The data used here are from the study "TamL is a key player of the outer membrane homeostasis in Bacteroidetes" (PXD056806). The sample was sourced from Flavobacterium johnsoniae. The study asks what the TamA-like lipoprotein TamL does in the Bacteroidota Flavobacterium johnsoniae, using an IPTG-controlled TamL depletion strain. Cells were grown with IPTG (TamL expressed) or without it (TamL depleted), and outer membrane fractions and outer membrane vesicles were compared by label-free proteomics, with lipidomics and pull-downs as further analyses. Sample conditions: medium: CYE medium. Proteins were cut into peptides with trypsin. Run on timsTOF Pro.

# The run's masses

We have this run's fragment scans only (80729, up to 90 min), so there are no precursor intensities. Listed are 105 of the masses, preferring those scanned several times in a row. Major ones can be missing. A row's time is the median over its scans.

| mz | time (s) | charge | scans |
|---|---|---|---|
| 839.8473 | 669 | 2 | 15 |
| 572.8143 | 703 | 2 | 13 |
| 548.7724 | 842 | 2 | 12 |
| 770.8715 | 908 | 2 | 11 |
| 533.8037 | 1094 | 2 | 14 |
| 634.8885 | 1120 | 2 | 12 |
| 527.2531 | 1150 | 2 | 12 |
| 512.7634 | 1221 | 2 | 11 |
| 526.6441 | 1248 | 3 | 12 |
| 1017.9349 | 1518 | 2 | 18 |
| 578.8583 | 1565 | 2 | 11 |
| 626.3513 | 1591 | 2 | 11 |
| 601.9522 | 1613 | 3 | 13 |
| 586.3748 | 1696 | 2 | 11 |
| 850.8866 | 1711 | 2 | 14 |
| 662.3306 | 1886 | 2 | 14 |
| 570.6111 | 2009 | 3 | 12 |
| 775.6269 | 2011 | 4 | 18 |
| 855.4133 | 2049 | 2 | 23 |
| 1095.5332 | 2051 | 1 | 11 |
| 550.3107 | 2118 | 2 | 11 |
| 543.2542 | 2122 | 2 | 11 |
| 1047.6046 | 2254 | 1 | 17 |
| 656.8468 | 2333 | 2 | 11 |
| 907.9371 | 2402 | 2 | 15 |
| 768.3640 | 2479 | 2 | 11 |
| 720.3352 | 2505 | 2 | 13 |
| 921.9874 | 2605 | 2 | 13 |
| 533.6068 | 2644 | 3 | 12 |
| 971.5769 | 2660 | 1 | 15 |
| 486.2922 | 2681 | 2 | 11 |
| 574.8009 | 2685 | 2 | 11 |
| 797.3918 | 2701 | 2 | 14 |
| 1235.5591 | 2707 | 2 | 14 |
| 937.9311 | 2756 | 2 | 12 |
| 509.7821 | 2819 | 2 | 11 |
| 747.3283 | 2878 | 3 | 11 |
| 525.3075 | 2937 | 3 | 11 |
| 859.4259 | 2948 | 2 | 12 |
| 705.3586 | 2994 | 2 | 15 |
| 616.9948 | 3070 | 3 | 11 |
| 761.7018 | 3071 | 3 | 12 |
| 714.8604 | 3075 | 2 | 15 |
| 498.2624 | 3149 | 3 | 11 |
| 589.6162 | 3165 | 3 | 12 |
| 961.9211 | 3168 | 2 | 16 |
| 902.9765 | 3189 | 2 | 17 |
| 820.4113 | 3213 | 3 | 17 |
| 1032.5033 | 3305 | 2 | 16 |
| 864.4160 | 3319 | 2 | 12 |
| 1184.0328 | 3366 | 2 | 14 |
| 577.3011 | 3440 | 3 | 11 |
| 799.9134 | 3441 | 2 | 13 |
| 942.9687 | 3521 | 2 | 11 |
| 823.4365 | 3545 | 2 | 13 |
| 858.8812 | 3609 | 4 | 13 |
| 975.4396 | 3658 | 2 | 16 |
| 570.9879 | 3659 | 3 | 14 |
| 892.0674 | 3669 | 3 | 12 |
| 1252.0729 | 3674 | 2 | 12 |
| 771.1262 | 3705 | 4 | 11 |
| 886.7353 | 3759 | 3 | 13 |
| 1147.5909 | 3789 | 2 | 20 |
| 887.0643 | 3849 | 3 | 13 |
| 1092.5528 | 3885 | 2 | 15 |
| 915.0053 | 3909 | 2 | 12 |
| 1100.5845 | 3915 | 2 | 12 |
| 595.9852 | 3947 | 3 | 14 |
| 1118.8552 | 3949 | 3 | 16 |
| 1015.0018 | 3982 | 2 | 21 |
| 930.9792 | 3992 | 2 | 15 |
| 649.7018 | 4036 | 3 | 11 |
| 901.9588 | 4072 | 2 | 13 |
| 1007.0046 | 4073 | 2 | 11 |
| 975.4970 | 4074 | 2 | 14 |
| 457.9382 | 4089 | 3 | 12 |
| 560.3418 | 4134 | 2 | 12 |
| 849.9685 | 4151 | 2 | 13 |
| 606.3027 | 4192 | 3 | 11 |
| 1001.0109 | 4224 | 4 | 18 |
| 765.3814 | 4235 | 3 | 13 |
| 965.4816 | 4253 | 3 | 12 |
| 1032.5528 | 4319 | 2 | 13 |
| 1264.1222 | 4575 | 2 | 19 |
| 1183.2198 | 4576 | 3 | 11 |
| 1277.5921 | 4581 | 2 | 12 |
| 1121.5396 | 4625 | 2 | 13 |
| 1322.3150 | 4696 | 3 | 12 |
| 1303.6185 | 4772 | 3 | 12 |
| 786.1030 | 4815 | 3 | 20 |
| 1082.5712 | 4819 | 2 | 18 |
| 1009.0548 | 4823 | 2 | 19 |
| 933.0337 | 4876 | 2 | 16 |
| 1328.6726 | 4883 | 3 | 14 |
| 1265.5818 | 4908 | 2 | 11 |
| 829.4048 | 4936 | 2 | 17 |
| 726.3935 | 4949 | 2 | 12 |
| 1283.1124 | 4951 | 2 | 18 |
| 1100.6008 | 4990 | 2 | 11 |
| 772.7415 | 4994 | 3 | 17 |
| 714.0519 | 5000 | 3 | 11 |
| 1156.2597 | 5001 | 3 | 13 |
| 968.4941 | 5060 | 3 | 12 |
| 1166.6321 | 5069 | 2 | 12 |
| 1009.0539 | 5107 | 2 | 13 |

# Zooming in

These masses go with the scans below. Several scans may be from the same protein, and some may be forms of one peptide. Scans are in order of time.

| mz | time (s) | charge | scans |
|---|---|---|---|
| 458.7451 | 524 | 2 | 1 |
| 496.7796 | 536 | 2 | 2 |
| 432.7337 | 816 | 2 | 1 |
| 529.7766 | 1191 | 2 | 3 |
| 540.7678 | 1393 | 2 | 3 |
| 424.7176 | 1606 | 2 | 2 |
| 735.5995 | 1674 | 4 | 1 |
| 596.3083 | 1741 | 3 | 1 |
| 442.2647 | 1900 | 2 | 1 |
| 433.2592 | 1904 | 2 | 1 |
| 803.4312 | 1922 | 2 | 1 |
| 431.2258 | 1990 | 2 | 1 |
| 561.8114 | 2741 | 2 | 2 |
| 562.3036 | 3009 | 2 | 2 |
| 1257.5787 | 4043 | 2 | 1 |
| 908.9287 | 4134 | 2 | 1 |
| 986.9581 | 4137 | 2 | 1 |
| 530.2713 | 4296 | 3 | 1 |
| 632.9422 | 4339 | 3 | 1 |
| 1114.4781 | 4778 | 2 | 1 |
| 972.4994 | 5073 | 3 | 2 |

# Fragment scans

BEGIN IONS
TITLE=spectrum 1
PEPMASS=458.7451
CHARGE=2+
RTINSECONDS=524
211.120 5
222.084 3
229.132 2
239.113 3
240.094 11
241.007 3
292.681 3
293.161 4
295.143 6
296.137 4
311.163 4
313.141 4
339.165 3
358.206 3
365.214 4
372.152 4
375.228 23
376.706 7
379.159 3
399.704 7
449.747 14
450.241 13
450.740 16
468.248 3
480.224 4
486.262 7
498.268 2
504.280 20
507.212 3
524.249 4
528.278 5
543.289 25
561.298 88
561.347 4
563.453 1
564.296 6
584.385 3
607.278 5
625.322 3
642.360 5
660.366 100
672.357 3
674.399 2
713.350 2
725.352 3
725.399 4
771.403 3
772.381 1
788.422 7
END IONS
Best match: QQVGETVR
ID confidence: 99%
Source protein: Phospho-N-acetylmuramoyl-pentapeptide-transferase (mraY, A5FIY0)
Ions assigned: 229.13 is a(2); 239.11 is b(2)-18; 240.09 is b(2)-17; 339.17 is b(3)-17; 358.21 is y(3)-17; 375.23 is y(3); 449.75 is precursor-18^2+; 486.26 is y(4)-18; 504.28 is y(4); 524.25 is b(5)-18; 543.29 is y(5)-18; 561.30 is y(5); 642.36 is y(6)-18; 660.37 is y(6); 725.35 is b(7)-17; 771.40 is y(7)-17; 788.42 is y(7)

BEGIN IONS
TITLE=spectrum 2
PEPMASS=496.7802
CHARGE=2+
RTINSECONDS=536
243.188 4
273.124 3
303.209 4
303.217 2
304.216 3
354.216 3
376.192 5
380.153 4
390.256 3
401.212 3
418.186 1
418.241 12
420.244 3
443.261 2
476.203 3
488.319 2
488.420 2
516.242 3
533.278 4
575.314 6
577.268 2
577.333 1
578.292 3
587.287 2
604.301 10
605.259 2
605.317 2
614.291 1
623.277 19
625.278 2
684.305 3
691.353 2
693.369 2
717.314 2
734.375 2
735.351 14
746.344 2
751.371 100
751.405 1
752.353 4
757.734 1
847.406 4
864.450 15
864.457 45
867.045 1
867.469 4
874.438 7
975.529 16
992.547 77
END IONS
Best match: KLFADDRK
ID confidence: 99%
Source protein: Multicopper oxidase, type 3 (Fjoh_3078, A5FFC4)
Ions assigned: 303.22 is y(2); 376.19 is y(6)^2+; 401.21 is y(3)-17; 418.24 is y(3); 443.26 is b(4)-17; 516.24 is y(4)-17; 533.28 is y(4); 575.31 is b(5); 587.29 is y(5)-17; 604.30 is y(5); 751.37 is y(6); 864.46 is y(7); 992.55 is precursor

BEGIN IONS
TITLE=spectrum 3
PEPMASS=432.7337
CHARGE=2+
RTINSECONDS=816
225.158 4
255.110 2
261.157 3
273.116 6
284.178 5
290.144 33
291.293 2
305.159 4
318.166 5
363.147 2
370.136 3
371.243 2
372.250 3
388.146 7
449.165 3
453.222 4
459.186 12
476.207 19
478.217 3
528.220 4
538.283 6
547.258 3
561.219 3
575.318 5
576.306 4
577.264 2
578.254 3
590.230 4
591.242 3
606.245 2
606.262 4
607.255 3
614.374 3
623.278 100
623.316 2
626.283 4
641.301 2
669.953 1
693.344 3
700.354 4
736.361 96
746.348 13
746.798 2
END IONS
Compared with scan 2, the neutral mass is about 128.09 Da lighter. Shared peaks include scan 2's b(5). Moved by the same mass: scan 2's y(3) to 290.14 (y(2) here), y(5) to 476.21 (y(4) here), y(6) to 623.28 (y(5) here), y(7) to 736.36 (y(6) here).
Best match: KLFADDR
ID confidence: 99%
Source protein: Multicopper oxidase, type 3 (Fjoh_3078, A5FFC4)
Ions assigned: 225.16 is b(2)-17; 261.16 is internal LF; 273.12 is y(2)-17; 290.14 is y(2); 371.24 is b(3)-18; 388.15 is y(3)-17; 449.17 is internal FADD; 459.19 is y(4)-17; 476.21 is y(4); 575.32 is b(5); 606.25 is y(5)-17; 623.28 is y(5); 736.36 is y(6)

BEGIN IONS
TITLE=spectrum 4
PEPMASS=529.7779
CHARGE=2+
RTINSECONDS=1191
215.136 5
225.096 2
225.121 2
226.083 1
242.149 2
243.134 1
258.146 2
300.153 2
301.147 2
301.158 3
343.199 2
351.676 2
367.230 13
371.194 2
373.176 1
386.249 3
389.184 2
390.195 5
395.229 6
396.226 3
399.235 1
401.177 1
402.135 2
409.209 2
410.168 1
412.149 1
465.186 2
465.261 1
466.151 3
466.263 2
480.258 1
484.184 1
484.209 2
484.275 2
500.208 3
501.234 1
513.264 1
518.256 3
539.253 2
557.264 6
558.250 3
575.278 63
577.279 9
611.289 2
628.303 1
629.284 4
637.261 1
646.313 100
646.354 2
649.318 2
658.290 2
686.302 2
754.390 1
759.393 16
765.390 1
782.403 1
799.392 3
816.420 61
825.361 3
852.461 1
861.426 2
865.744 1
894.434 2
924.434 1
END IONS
Best match: ELGLAGQNEK
ID confidence: 99%
Source protein: Phospho-N-acetylmuramoyl-pentapeptide-transferase (mraY, A5FIY0)
Ions assigned: 215.14 is a(2); 225.12 is b(2)-18; 242.15 is internal GLA; 243.13 is b(2); 258.15 is y(2)-18; 300.15 is b(3); 371.19 is y(7)-18^2+; 390.20 is y(3); 395.23 is b(4)-18; 465.26 is y(9)^2+; 466.26 is b(5)-18; 484.28 is b(5); 501.23 is y(4)-17; 518.26 is y(4); 557.26 is y(5)-18; 558.25 is y(5)-17; 575.28 is y(5); 628.30 is y(6)-18; 629.28 is y(6)-17; 646.31 is y(6); 759.39 is y(7); 765.39 is b(8)-18; 799.39 is y(8)-17; 816.42 is y(8); 894.43 is b(9)-18

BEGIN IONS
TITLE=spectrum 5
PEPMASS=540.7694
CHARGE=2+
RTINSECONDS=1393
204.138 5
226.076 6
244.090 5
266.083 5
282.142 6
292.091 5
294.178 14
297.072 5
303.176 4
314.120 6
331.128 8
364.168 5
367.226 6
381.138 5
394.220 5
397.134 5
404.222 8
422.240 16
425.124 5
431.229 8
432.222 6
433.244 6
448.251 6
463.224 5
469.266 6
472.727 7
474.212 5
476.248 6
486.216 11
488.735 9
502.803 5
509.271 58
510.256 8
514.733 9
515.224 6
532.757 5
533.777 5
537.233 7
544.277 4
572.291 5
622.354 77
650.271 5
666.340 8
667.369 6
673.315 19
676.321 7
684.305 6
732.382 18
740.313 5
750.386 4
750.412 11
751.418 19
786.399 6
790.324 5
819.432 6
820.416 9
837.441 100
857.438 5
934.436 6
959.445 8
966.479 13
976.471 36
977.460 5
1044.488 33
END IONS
Best match: NESQLSQFK
ID confidence: 99%
Source protein: Multicopper oxidase, type 3 (Fjoh_3078, A5FFC4)
Ions assigned: 244.09 is b(2); 294.18 is y(2); 331.13 is b(3); 422.24 is y(3); 476.25 is internal LSQF; 509.27 is y(4); 622.35 is y(5); 750.41 is y(6); 819.43 is y(7)-18; 820.42 is y(7)-17; 837.44 is y(7); 934.44 is b(8); 966.48 is y(8)

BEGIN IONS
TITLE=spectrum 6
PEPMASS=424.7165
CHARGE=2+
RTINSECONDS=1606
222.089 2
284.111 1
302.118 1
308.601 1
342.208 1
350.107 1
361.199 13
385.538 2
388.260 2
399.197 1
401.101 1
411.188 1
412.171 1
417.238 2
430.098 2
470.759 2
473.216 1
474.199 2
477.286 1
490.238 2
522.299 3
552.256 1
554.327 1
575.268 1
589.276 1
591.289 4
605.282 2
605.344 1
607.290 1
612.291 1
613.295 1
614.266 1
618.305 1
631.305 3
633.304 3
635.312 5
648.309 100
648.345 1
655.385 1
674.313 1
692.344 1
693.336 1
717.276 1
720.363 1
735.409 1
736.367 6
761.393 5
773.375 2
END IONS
Best match: SIGTEWR
ID confidence: 99%
Source protein: Multicopper oxidase, type 3 (Fjoh_3078, A5FFC4)
Ions assigned: 361.20 is y(2); 473.22 is y(3)-17; 474.20 is internal GTEW; 490.24 is y(3); 591.29 is y(4); 648.31 is y(5); 674.31 is b(6); 761.39 is y(6)

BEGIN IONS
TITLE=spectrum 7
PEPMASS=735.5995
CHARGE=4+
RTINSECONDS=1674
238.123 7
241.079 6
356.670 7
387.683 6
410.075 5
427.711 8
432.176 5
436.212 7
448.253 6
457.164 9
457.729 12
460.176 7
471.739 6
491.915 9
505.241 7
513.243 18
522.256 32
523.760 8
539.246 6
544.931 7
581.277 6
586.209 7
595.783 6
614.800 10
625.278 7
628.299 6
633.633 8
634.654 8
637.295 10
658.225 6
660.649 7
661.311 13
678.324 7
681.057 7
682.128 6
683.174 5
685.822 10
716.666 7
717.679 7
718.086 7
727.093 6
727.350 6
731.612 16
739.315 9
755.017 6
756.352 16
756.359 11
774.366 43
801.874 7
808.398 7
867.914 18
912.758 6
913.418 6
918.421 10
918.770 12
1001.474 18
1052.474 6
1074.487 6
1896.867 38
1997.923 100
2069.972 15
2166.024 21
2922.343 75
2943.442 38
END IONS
Best match: SVKEESNPATYTC[+57.0215]PMHPDIHESKPGK
ID confidence: 90%
Source protein: Multicopper oxidase, type 3 (Fjoh_3078, A5FFC4)
Ions assigned: 387.68 is b(7)^2+; 436.21 is b(8)^2+; 448.25 is y(8)^2+; 471.74 is b(9)^2+; 513.24 is b(10)-18^2+; 522.26 is b(10)^2+; 544.93 is y(14)^3+; 756.35 is b(7)-18; 774.37 is b(7); 912.76 is b(24)^3+; 918.42 is y(24)^3+; 1074.49 is y(19)-18^2+; 1896.87 is y(16); 1997.92 is y(17); 2166.02 is y(19)

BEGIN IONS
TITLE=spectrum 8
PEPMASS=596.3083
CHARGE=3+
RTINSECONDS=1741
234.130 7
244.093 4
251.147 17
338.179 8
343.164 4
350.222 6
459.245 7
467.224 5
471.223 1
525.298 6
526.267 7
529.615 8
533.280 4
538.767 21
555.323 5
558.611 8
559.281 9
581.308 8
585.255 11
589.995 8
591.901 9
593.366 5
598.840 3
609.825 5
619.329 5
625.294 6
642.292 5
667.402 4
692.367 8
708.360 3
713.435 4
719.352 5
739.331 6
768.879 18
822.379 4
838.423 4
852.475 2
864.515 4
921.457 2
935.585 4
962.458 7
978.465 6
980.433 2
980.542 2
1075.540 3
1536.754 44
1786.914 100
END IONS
Best match: IHVVENLDKNSAEYR
ID confidence: 99%
Source protein: Proline iminopeptidase (SAMN05444388_111113, A0A1M5TFU5)
Ions assigned: 251.15 is b(2); 338.18 is y(2); 350.22 is b(3); 467.22 is y(3); 558.61 is y(14)^3+; 625.29 is y(5); 692.37 is b(6); 719.35 is y(12)^2+; 739.33 is y(6); 768.88 is y(13)^2+; 1536.75 is y(13)

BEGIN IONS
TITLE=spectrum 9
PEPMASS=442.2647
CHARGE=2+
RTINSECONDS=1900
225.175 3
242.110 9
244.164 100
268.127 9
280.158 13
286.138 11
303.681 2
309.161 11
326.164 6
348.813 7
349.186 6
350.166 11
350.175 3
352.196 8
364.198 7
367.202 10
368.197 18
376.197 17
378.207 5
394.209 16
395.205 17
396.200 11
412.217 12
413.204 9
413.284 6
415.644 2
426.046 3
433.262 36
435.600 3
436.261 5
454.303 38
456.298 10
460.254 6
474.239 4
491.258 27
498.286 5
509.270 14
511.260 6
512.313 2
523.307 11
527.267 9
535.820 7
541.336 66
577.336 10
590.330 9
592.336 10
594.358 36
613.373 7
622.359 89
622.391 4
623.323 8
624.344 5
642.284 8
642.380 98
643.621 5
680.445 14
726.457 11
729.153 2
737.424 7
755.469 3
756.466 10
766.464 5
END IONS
Best match: QLTSPLPK
ID confidence: 99%
Source protein: Multicopper oxidase, type 3 (Fjoh_3078, A5FFC4)
Ions assigned: 244.16 is y(2); 412.22 is b(4)-18; 413.20 is b(4)-17; 433.26 is precursor-18^2+; 454.30 is y(4); 509.27 is b(5)-18; 541.34 is y(5); 622.36 is b(6)-18; 642.38 is y(6); 737.42 is b(7); 755.47 is y(7)

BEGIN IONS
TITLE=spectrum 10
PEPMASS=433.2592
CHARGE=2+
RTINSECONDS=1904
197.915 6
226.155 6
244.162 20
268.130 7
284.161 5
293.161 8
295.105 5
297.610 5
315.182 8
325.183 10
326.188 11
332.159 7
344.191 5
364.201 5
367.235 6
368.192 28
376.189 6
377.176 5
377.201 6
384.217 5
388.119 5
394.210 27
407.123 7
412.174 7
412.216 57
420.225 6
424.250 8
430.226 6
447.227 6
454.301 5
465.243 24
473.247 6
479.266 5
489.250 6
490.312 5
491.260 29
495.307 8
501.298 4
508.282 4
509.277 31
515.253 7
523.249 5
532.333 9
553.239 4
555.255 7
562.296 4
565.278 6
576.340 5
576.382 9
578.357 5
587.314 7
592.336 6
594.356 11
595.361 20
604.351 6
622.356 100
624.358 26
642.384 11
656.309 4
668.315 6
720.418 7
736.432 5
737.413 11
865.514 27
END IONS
Best match: QLT[-18.0106]SPLPK
ID confidence: 45%
Not ruled out: QLTS[-18.0106]PLPK (25%); other (30%)
Source protein: Multicopper oxidase, type 3 (Fjoh_3078, A5FFC4), if the peptide is right
Ions assigned, taking the likeliest candidate: 226.16 is y(2)-18; 244.16 is y(2); 268.13 is internal T[-18.0106]SP; 284.16 is internal LT[-18.0106]S; 325.18 is b(3); 394.21 is b(4)-18; 412.22 is b(4); 424.25 is precursor-18^2+; 454.30 is y(4); 491.26 is b(5)-18; 509.28 is b(5); 594.36 is a(6); 604.35 is b(6)-18; 622.36 is b(6); 624.36 is y(6); 720.42 is y(7)-17; 865.51 is precursor

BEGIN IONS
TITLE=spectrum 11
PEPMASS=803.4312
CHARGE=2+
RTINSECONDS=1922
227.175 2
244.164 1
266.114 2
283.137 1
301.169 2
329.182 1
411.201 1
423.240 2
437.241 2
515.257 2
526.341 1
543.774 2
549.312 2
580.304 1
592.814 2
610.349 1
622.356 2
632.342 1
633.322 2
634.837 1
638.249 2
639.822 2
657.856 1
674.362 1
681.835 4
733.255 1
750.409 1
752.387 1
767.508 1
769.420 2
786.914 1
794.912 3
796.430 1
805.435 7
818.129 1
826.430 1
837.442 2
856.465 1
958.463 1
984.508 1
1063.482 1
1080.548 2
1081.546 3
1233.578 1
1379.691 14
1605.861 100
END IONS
Relative to scan 5, this peptide measures about 525.32 Da heavier. Recurring here: scan 5's y(5), y(6) and y(7). Shifted by that mass: scan 5's b(2) to 769.42 (b(7) here), b(3) to 856.47 (b(8) here).
Best match: LINGKNESQLSQFK
ID confidence: 99%
Source protein: Multicopper oxidase, type 3 (Fjoh_3078, A5FFC4)
Ions assigned: 227.18 is b(2); 329.18 is internal SQL; 526.34 is b(5); 592.81 is b(11)^2+; 622.36 is y(5); 633.32 is y(11)^2+; 681.84 is y(12)-17^2+; 750.41 is y(6); 752.39 is b(7)-17; 769.42 is b(7); 794.91 is precursor-17^2+; 837.44 is y(7); 856.47 is b(8); 984.51 is b(9); 1080.55 is y(9); 1379.69 is y(12); 1605.86 is precursor

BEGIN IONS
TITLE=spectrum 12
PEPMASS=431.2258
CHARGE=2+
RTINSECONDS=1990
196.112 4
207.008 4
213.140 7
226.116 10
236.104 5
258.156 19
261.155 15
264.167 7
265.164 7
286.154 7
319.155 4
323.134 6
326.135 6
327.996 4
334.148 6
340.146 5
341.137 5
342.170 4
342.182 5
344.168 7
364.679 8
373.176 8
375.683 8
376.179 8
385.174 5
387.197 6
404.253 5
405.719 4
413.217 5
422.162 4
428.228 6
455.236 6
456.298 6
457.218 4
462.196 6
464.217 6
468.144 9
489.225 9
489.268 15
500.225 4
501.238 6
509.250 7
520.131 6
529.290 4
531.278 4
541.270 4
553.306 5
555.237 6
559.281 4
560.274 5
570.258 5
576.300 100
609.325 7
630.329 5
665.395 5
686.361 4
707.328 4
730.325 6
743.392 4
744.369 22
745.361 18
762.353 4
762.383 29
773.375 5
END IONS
Best match: VWSLDNK
ID confidence: 99%
Source protein: Multicopper oxidase, type 3 (Fjoh_3078, A5FFC4)
Ions assigned: 258.16 is a(2); 261.16 is y(2); 286.15 is b(2); 373.18 is y(6)-17^2+; 376.18 is y(3); 489.27 is y(4); 559.28 is y(5)-17; 576.30 is y(5); 744.37 is y(6)-18; 745.36 is y(6)-17; 762.38 is y(6)

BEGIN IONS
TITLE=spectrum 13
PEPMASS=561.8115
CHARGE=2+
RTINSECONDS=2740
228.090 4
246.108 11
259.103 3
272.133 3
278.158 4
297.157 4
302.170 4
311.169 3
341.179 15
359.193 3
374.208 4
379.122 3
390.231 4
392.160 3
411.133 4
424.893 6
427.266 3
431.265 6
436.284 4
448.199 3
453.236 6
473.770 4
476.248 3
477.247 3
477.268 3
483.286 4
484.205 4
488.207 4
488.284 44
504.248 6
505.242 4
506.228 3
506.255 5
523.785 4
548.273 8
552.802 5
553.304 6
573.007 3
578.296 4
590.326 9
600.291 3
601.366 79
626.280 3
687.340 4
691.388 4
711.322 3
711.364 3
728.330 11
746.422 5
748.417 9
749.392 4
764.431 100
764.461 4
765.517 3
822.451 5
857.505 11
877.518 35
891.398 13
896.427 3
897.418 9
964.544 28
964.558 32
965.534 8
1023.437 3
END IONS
Best match: SASLYIGNGIK
ID confidence: 99%
Source protein: Multicopper oxidase, type 3 (Fjoh_3078, A5FFC4)
Ions assigned: 246.11 is b(3); 341.18 is b(4)-18; 359.19 is b(4); 374.21 is y(7)-17^2+; 431.27 is y(4); 473.77 is y(9)-18^2+; 477.27 is internal SLYI; 488.28 is y(5); 504.25 is b(5)-18; 552.80 is precursor-18^2+; 553.30 is precursor-17^2+; 601.37 is y(6); 764.43 is y(7); 877.52 is y(8); 964.54 is y(9)

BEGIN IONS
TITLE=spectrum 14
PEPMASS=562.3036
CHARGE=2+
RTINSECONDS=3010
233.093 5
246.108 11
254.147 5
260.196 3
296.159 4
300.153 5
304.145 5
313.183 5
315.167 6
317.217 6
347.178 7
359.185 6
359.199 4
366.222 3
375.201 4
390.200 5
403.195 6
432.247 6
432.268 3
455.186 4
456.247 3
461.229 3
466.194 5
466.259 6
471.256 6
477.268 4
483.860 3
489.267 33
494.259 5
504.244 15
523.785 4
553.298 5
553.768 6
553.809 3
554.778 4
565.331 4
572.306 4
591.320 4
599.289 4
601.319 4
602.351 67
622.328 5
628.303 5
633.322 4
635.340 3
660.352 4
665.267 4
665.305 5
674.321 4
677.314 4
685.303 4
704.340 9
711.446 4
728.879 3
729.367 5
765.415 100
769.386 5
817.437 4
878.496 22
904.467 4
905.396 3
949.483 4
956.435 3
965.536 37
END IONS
Relative to scan 13, the neutral mass is about 0.98 Da heavier. Shared peaks include scan 13's b(3) and b(4). Shifted by that mass: that scan's y(4) to 432.25, y(5) to 489.27, y(6) to 602.35, y(7) to 765.42, y(8) to 878.50.
Best match: SASLYIGN[+0.9840]GIK
ID confidence: 99%
Source protein: Multicopper oxidase, type 3 (Fjoh_3078, A5FFC4)
Ions assigned: 246.11 is b(3); 260.20 is y(2); 317.22 is y(3); 359.20 is b(4); 432.25 is y(4); 477.27 is internal SLYI; 489.27 is y(5); 504.24 is b(5)-18; 553.30 is precursor-18^2+; 602.35 is y(6); 635.34 is b(6); 765.42 is y(7); 878.50 is y(8); 965.54 is y(9)

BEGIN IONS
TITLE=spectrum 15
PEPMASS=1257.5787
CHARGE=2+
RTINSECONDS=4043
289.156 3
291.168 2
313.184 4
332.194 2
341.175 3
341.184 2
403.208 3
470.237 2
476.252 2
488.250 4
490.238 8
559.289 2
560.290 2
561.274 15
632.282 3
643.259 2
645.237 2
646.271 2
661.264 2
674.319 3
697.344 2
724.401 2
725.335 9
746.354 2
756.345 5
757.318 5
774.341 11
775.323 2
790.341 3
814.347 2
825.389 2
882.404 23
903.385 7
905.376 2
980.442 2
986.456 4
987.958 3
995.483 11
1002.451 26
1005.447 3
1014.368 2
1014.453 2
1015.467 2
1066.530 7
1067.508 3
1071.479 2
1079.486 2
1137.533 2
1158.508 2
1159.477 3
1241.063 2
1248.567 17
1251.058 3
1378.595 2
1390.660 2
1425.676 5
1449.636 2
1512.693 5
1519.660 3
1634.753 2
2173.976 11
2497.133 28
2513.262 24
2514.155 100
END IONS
Best match: QAITAAGTGC[+57.0215]M[+15.9949]AALDAERYLASQE
ID confidence: 40%
Not ruled out: other (60%)
Source protein: Thioredoxin reductase (SAMN05444388_103181, A0A1M5KRI0), if the peptide is right
Ions assigned: 313.18 is b(3); 674.32 is y(12)-18^2+; 697.34 is b(8)-17; 995.48 is y(8); 1015.47 is y(19)^2+; 1066.53 is y(9); 1067.51 is b(21)-18^2+; 1248.57 is precursor-18^2+; 1519.66 is b(16); 2514.16 is precursor

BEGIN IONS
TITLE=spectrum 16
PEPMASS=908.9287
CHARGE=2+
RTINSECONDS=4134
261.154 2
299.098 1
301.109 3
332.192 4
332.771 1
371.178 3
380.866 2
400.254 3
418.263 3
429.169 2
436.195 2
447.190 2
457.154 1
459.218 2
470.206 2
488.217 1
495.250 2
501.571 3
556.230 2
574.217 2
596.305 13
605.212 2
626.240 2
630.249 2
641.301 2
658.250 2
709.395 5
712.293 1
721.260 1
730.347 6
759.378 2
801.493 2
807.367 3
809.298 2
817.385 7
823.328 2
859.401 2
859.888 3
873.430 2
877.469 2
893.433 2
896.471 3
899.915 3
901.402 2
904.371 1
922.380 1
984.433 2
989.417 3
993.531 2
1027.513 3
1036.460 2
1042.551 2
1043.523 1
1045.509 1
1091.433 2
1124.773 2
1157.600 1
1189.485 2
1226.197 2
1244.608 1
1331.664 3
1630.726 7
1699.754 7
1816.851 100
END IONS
Best match: VSN[+0.9840]GGASSNFWLTYAGGK
ID confidence: 45%
Not ruled out: VSNGGASSN[+0.9840]FWLTYAGGK (45%)
Source protein: Multicopper oxidase, type 3 (Fjoh_3078, A5FFC4)
Ions assigned, taking the likeliest candidate: 261.15 is y(3); 332.19 is y(4); 495.25 is y(5); 556.23 is b(7)-18; 596.31 is y(6); 709.40 is y(7); 807.37 is y(16)-17^2+; 859.40 is y(17)^2+; 877.47 is y(8)-18; 899.92 is precursor-18^2+; 904.37 is b(10)-18; 922.38 is b(10); 1042.55 is y(9); 1091.43 is b(11)-17; 1630.73 is y(16); 1699.75 is y(17)-18; 1816.85 is precursor

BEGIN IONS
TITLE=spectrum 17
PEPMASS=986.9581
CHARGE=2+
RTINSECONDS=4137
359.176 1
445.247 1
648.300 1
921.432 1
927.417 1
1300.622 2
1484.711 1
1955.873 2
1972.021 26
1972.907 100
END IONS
Best match: MNLMWNTDKEYMAGLR
ID confidence: 60%
Not ruled out: other (40%)
Source protein: Multicopper oxidase, type 3 (Fjoh_3078, A5FFC4), if the peptide is right
Ions assigned: 359.18 is b(3); 921.43 is y(15)^2+; 1972.91 is precursor

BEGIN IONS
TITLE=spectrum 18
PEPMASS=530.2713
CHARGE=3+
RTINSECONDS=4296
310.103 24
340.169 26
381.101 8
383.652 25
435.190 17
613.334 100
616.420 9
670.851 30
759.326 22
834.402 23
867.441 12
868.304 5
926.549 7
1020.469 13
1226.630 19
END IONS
Best match: TFDPDSYFLSLKR
ID confidence: 90%
Source protein: AraC-type DNA-binding protein (SAMN05444388_11117, A0A1M5T8I9)
Ions assigned: 613.33 is y(10)^2+; 616.42 is y(5); 670.85 is y(11)^2+; 926.55 is y(7)

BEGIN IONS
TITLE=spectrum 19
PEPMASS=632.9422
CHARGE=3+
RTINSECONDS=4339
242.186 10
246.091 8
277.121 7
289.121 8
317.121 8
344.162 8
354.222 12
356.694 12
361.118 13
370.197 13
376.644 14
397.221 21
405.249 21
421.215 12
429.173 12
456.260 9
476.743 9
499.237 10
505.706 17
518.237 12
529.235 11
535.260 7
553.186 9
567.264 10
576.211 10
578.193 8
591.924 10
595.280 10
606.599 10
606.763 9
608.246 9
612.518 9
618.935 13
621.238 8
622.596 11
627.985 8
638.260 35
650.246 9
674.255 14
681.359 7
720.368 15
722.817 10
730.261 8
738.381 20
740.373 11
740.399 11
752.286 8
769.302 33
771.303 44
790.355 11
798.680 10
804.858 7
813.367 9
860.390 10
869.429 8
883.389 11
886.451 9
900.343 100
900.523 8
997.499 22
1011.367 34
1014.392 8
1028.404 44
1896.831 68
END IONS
Best match: LKYFEGMQMMNDMMK
ID confidence: 99%
Source protein: Multicopper oxidase, type 3 (Fjoh_3078, A5FFC4)
Ions assigned: 242.19 is b(2); 246.09 is internal MN; 361.12 is internal MND; 376.64 is y(6)-17^2+; 405.25 is b(3); 499.24 is b(8)^2+; 505.71 is y(8)-18^2+; 621.24 is y(5)-17; 638.26 is y(5); 681.36 is b(5); 720.37 is b(6)-18; 738.38 is b(6); 752.29 is y(6)-17; 769.30 is y(6); 869.43 is b(7); 900.34 is y(7); 1011.37 is y(8)-17; 1028.40 is y(8)

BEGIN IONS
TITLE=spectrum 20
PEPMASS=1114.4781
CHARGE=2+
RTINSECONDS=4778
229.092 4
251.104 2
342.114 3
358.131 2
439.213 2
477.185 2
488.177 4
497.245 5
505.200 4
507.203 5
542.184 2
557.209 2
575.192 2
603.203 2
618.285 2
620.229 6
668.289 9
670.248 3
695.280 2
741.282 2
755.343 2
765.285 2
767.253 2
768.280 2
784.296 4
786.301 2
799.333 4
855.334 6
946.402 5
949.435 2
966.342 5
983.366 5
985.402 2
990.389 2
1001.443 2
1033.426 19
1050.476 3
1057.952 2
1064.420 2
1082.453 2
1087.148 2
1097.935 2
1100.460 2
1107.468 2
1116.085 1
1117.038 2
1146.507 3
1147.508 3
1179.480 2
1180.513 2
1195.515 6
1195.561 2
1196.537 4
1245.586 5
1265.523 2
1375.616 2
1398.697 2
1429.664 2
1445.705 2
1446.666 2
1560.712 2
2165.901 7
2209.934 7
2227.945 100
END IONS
Best match: NNEFDYAEVLSFMGDGYEK
ID confidence: 99%
Source protein: Phospho-N-acetylmuramoyl-pentapeptide-transferase (mraY, A5FIY0)
Ions assigned: 229.09 is b(2); 358.13 is b(3); 439.21 is y(3); 488.18 is b(4)-17; 505.20 is b(4); 603.20 is b(5)-17; 620.23 is b(5); 668.29 is y(6); 765.29 is b(6)-18; 799.33 is y(7); 946.40 is y(8); 966.34 is b(8)-17; 983.37 is b(8); 1033.43 is y(9); 1064.42 is b(9)-18; 1082.45 is b(9); 1146.51 is y(10); 1147.51 is y(10) isotope; 1195.52 is b(10); 1245.59 is y(11); 1265.52 is b(11)-17; 2227.95 is precursor

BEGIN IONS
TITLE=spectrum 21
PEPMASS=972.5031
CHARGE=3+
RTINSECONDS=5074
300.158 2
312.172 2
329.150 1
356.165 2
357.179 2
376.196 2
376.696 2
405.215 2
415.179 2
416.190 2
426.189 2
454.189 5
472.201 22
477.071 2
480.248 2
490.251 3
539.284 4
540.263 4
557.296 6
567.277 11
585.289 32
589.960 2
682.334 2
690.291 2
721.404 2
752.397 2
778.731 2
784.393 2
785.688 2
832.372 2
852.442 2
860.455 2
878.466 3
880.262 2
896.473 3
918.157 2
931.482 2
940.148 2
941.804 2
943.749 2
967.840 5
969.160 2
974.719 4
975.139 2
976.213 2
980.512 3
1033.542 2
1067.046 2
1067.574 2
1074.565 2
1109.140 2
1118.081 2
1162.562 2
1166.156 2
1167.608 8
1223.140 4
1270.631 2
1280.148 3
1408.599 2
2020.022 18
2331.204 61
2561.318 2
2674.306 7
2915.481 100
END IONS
Best match: AGIDDLPTIPIVLSEWTDIDPENVHR
ID confidence: 90%
Source protein: Multicopper oxidase, type 3 (Fjoh_3078, A5FFC4)
Ions assigned: 312.17 is y(2); 357.18 is b(4); 376.20 is y(6)^2+; 454.19 is b(5)-18; 472.20 is b(5); 490.25 is y(8)^2+; 557.30 is a(6); 567.28 is b(6)-18; 585.29 is b(6); 682.33 is b(7); 878.47 is b(9)-18; 896.47 is b(9); 1067.05 is y(18)^2+; 1280.15 is y(22)^2+; 2020.02 is y(17); 2331.20 is y(20); 2674.31 is y(23); 2915.48 is precursor

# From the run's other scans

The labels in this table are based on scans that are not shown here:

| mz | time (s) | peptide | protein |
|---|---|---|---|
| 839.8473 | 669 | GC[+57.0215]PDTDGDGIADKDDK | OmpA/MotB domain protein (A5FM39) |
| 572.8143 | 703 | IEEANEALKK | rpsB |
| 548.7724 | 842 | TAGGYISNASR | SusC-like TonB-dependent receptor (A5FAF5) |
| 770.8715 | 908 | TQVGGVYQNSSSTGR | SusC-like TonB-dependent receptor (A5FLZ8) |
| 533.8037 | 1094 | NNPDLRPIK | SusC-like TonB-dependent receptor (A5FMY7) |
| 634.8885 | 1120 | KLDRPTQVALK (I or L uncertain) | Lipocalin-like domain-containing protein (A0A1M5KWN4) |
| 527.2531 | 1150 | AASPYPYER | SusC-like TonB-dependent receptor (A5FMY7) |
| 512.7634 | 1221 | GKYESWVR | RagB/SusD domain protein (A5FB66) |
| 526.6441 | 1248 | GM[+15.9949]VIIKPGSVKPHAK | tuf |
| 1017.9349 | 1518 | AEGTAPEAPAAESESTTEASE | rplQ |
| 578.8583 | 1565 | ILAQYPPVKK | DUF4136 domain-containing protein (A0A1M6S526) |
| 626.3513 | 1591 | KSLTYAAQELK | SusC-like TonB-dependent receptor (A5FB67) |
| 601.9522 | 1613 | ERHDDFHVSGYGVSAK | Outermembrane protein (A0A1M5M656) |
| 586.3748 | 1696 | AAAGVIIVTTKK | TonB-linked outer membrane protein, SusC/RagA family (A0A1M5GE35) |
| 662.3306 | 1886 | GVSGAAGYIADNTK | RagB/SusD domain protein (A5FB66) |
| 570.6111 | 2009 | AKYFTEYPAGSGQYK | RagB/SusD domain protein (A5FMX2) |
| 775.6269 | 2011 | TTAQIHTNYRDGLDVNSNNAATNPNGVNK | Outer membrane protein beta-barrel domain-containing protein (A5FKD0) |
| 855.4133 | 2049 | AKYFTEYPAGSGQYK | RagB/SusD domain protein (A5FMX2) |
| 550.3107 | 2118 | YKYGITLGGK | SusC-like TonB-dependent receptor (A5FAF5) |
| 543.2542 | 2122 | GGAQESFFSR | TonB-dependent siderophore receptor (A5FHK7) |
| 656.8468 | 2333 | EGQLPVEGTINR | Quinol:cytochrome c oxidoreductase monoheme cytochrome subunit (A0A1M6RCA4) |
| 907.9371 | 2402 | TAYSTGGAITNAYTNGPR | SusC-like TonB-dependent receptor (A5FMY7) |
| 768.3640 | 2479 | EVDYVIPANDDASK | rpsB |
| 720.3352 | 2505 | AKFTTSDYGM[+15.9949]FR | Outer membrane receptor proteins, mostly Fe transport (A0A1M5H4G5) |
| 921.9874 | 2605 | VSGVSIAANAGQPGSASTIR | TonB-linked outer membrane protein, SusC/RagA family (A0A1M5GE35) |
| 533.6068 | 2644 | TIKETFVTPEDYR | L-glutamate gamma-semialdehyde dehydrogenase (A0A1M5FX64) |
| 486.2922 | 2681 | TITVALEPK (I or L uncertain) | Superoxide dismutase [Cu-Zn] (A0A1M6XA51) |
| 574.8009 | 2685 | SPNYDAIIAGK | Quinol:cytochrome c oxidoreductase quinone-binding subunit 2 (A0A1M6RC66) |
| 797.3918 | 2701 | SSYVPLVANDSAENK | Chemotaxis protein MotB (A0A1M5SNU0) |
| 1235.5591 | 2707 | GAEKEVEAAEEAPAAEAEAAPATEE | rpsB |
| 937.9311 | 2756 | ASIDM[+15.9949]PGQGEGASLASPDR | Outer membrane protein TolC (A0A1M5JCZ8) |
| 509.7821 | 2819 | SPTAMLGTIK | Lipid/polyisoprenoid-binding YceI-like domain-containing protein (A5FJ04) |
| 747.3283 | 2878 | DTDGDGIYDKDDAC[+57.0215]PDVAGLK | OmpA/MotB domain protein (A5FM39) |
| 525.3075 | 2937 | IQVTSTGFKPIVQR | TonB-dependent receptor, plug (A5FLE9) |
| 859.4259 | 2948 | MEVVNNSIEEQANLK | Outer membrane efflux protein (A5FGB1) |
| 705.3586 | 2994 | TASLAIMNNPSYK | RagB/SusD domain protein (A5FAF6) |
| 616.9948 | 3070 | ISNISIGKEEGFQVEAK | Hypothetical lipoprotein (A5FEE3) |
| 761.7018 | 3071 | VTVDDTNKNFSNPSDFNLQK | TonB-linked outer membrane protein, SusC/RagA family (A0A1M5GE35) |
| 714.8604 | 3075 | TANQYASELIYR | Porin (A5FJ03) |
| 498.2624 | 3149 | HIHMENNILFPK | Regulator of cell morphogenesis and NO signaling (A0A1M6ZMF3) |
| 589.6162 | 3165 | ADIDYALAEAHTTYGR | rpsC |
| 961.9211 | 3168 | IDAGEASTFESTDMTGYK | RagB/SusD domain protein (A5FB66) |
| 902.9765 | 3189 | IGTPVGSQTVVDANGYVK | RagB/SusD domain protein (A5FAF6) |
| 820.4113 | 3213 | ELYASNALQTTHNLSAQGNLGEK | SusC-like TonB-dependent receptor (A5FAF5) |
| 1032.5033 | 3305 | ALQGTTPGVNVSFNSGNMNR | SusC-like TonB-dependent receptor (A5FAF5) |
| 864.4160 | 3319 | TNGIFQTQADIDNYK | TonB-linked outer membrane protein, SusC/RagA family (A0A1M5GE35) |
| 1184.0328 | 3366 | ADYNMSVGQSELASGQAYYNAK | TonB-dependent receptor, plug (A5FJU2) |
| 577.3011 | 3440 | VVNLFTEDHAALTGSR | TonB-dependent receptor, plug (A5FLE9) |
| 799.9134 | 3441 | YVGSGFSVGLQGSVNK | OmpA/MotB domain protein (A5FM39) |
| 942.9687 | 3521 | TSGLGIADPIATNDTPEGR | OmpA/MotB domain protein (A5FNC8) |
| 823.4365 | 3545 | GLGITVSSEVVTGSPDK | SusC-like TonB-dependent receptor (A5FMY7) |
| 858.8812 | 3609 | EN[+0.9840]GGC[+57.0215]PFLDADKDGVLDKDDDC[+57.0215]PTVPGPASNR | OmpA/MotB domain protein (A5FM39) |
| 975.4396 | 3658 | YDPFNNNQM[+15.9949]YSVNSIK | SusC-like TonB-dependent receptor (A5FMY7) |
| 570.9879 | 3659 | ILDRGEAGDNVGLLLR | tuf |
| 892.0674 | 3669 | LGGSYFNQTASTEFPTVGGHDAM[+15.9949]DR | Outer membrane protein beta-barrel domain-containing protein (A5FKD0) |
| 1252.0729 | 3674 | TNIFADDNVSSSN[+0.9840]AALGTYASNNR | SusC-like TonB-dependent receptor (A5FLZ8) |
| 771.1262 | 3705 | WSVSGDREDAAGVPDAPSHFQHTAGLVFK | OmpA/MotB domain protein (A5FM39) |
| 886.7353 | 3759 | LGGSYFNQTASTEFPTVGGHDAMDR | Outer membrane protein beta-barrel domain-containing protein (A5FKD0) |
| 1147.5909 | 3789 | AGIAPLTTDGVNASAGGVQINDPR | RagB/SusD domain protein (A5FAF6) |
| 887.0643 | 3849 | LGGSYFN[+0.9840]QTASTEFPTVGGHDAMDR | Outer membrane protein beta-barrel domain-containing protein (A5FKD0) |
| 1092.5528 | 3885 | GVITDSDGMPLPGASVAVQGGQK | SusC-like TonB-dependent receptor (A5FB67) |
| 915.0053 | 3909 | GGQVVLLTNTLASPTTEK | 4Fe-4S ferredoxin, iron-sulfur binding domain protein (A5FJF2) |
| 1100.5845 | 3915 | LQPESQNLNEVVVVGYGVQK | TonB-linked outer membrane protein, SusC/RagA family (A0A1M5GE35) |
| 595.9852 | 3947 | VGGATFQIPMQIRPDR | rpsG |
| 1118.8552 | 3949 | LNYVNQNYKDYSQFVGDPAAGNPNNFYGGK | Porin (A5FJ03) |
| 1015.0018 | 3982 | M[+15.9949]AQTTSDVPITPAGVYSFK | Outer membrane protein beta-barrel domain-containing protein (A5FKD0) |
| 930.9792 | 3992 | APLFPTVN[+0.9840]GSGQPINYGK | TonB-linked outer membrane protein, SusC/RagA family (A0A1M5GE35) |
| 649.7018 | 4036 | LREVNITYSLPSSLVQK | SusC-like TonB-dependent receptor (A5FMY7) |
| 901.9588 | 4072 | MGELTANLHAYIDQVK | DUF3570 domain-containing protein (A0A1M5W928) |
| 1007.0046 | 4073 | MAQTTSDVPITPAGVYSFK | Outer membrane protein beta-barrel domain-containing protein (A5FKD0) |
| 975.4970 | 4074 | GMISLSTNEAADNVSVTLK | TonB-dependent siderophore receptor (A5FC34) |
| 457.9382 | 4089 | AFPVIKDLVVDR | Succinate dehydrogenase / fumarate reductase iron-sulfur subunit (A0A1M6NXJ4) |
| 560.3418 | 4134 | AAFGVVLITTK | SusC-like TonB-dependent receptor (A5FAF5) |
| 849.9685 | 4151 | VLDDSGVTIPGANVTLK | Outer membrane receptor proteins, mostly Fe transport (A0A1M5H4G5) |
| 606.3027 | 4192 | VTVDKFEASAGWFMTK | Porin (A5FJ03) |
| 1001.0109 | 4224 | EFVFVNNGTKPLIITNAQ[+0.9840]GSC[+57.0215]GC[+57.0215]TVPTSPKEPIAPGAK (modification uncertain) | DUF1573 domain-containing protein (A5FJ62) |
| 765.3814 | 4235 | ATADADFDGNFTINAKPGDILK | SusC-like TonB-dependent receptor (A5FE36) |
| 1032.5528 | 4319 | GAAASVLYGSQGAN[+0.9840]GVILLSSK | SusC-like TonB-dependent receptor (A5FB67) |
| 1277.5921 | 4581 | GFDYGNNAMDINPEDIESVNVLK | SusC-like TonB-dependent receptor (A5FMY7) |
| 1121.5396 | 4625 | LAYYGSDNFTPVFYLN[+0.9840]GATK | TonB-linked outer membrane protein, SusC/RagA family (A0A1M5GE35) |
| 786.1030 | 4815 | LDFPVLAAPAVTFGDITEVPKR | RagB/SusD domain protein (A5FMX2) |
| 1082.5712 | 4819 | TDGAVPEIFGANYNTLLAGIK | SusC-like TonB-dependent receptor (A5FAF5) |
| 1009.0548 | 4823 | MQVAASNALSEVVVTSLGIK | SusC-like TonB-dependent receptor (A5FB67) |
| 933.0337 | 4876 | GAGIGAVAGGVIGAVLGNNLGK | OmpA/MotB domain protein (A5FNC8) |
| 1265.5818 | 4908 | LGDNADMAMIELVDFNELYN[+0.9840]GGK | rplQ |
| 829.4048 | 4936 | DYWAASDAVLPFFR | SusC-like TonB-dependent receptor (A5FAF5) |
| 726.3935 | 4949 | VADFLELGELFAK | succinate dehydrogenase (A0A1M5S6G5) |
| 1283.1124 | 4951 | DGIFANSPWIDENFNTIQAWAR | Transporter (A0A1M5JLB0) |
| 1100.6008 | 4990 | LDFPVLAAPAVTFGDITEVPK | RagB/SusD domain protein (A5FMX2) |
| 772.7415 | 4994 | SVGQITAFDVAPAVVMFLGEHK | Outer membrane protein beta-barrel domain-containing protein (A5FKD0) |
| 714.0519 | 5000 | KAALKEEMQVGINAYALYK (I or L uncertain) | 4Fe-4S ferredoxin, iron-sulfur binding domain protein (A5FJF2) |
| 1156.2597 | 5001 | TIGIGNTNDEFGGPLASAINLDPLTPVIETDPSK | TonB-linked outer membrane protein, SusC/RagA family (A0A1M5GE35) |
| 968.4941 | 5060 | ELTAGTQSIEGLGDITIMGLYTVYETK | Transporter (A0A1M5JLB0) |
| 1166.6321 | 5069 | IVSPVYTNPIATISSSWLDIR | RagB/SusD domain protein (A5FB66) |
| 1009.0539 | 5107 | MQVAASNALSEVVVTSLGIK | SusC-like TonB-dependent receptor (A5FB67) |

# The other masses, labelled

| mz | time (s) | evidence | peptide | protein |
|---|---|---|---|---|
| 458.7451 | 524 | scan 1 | QQVGETVR | mraY |
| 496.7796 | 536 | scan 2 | KLFADDRK | Multicopper oxidase, type 3 (A5FFC4) |
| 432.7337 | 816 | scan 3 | KLFADDR | Multicopper oxidase, type 3 (A5FFC4) |
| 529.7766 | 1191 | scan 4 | ELGLAGQNEK | mraY |
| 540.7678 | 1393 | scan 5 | NESQLSQFK | Multicopper oxidase, type 3 (A5FFC4) |
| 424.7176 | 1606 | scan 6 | SIGTEWR | Multicopper oxidase, type 3 (A5FFC4) |
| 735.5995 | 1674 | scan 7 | SVKEESNPATYTC[+57.0215]PMHPDIHESKPGK | Multicopper oxidase, type 3 (A5FFC4) |
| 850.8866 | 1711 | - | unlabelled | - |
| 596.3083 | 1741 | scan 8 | IHVVENLDKNSAEYR | Proline iminopeptidase (A0A1M5TFU5) |
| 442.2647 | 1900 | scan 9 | QLTSPLPK | Multicopper oxidase, type 3 (A5FFC4) |
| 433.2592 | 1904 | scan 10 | QLT[-18.0106]SPLPK (only a guess) | Multicopper oxidase, type 3 (A5FFC4), if the peptide is right |
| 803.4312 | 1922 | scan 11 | LINGKNESQLSQFK | Multicopper oxidase, type 3 (A5FFC4) |
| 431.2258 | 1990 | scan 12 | VWSLDNK | Multicopper oxidase, type 3 (A5FFC4) |
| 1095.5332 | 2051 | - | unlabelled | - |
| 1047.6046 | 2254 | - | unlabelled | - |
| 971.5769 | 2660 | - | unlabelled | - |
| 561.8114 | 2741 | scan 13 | SASLYIGNGIK | Multicopper oxidase, type 3 (A5FFC4) |
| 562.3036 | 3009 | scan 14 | SASLYIGN[+0.9840]GIK | Multicopper oxidase, type 3 (A5FFC4) |
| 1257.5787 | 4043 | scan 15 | QAITAAGTGC[+57.0215]M[+15.9949]AALDAERYLASQE (only a guess) | Thioredoxin reductase (A0A1M5KRI0), if the peptide is right |
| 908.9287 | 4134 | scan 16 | VSN[+0.9840]GGASSNFWLTYAGGK (site uncertain) | Multicopper oxidase, type 3 (A5FFC4) |
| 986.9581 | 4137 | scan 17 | MNLMWNTDKEYMAGLR (uncertain) | Multicopper oxidase, type 3 (A5FFC4), if the peptide is right |
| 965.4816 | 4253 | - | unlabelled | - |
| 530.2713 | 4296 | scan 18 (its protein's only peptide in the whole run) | TFDPDSYFLSLKR | AraC-type DNA-binding protein (A0A1M5T8I9) (rests on one peptide) |
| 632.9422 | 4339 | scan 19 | LKYFEGMQMMNDMMK | Multicopper oxidase, type 3 (A5FFC4) |
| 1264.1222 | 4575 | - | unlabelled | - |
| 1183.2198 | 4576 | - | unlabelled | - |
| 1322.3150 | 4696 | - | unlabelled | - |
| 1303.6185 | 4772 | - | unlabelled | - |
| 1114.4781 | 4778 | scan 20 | NNEFDYAEVLSFMGDGYEK | mraY |
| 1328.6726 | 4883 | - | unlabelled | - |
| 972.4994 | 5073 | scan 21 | AGIDDLPTIPIVLSEWTDIDPENVHR | Multicopper oxidase, type 3 (A5FFC4) |

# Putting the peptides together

- Scans 1, 4 and 20: 3 peptides of Phospho-N-acetylmuramoyl-pentapeptide-transferase (mraY, A5FIY0). These scans cover residues 53-70 and 196-214 of its 410 residues.
- Scans 2, 3, 5, 6, 7, 9, 11, 12, 13, 14, 16, 19 and 21: 12 peptides of Multicopper oxidase, type 3 (Fjoh_3078, A5FFC4). These scans cover residues 30-55, 259-284, 337-350, 359-376, 428-461, 571-577, 689-696 and 722-728 of its 871 residues. Scans 10 and 17 may belong here too.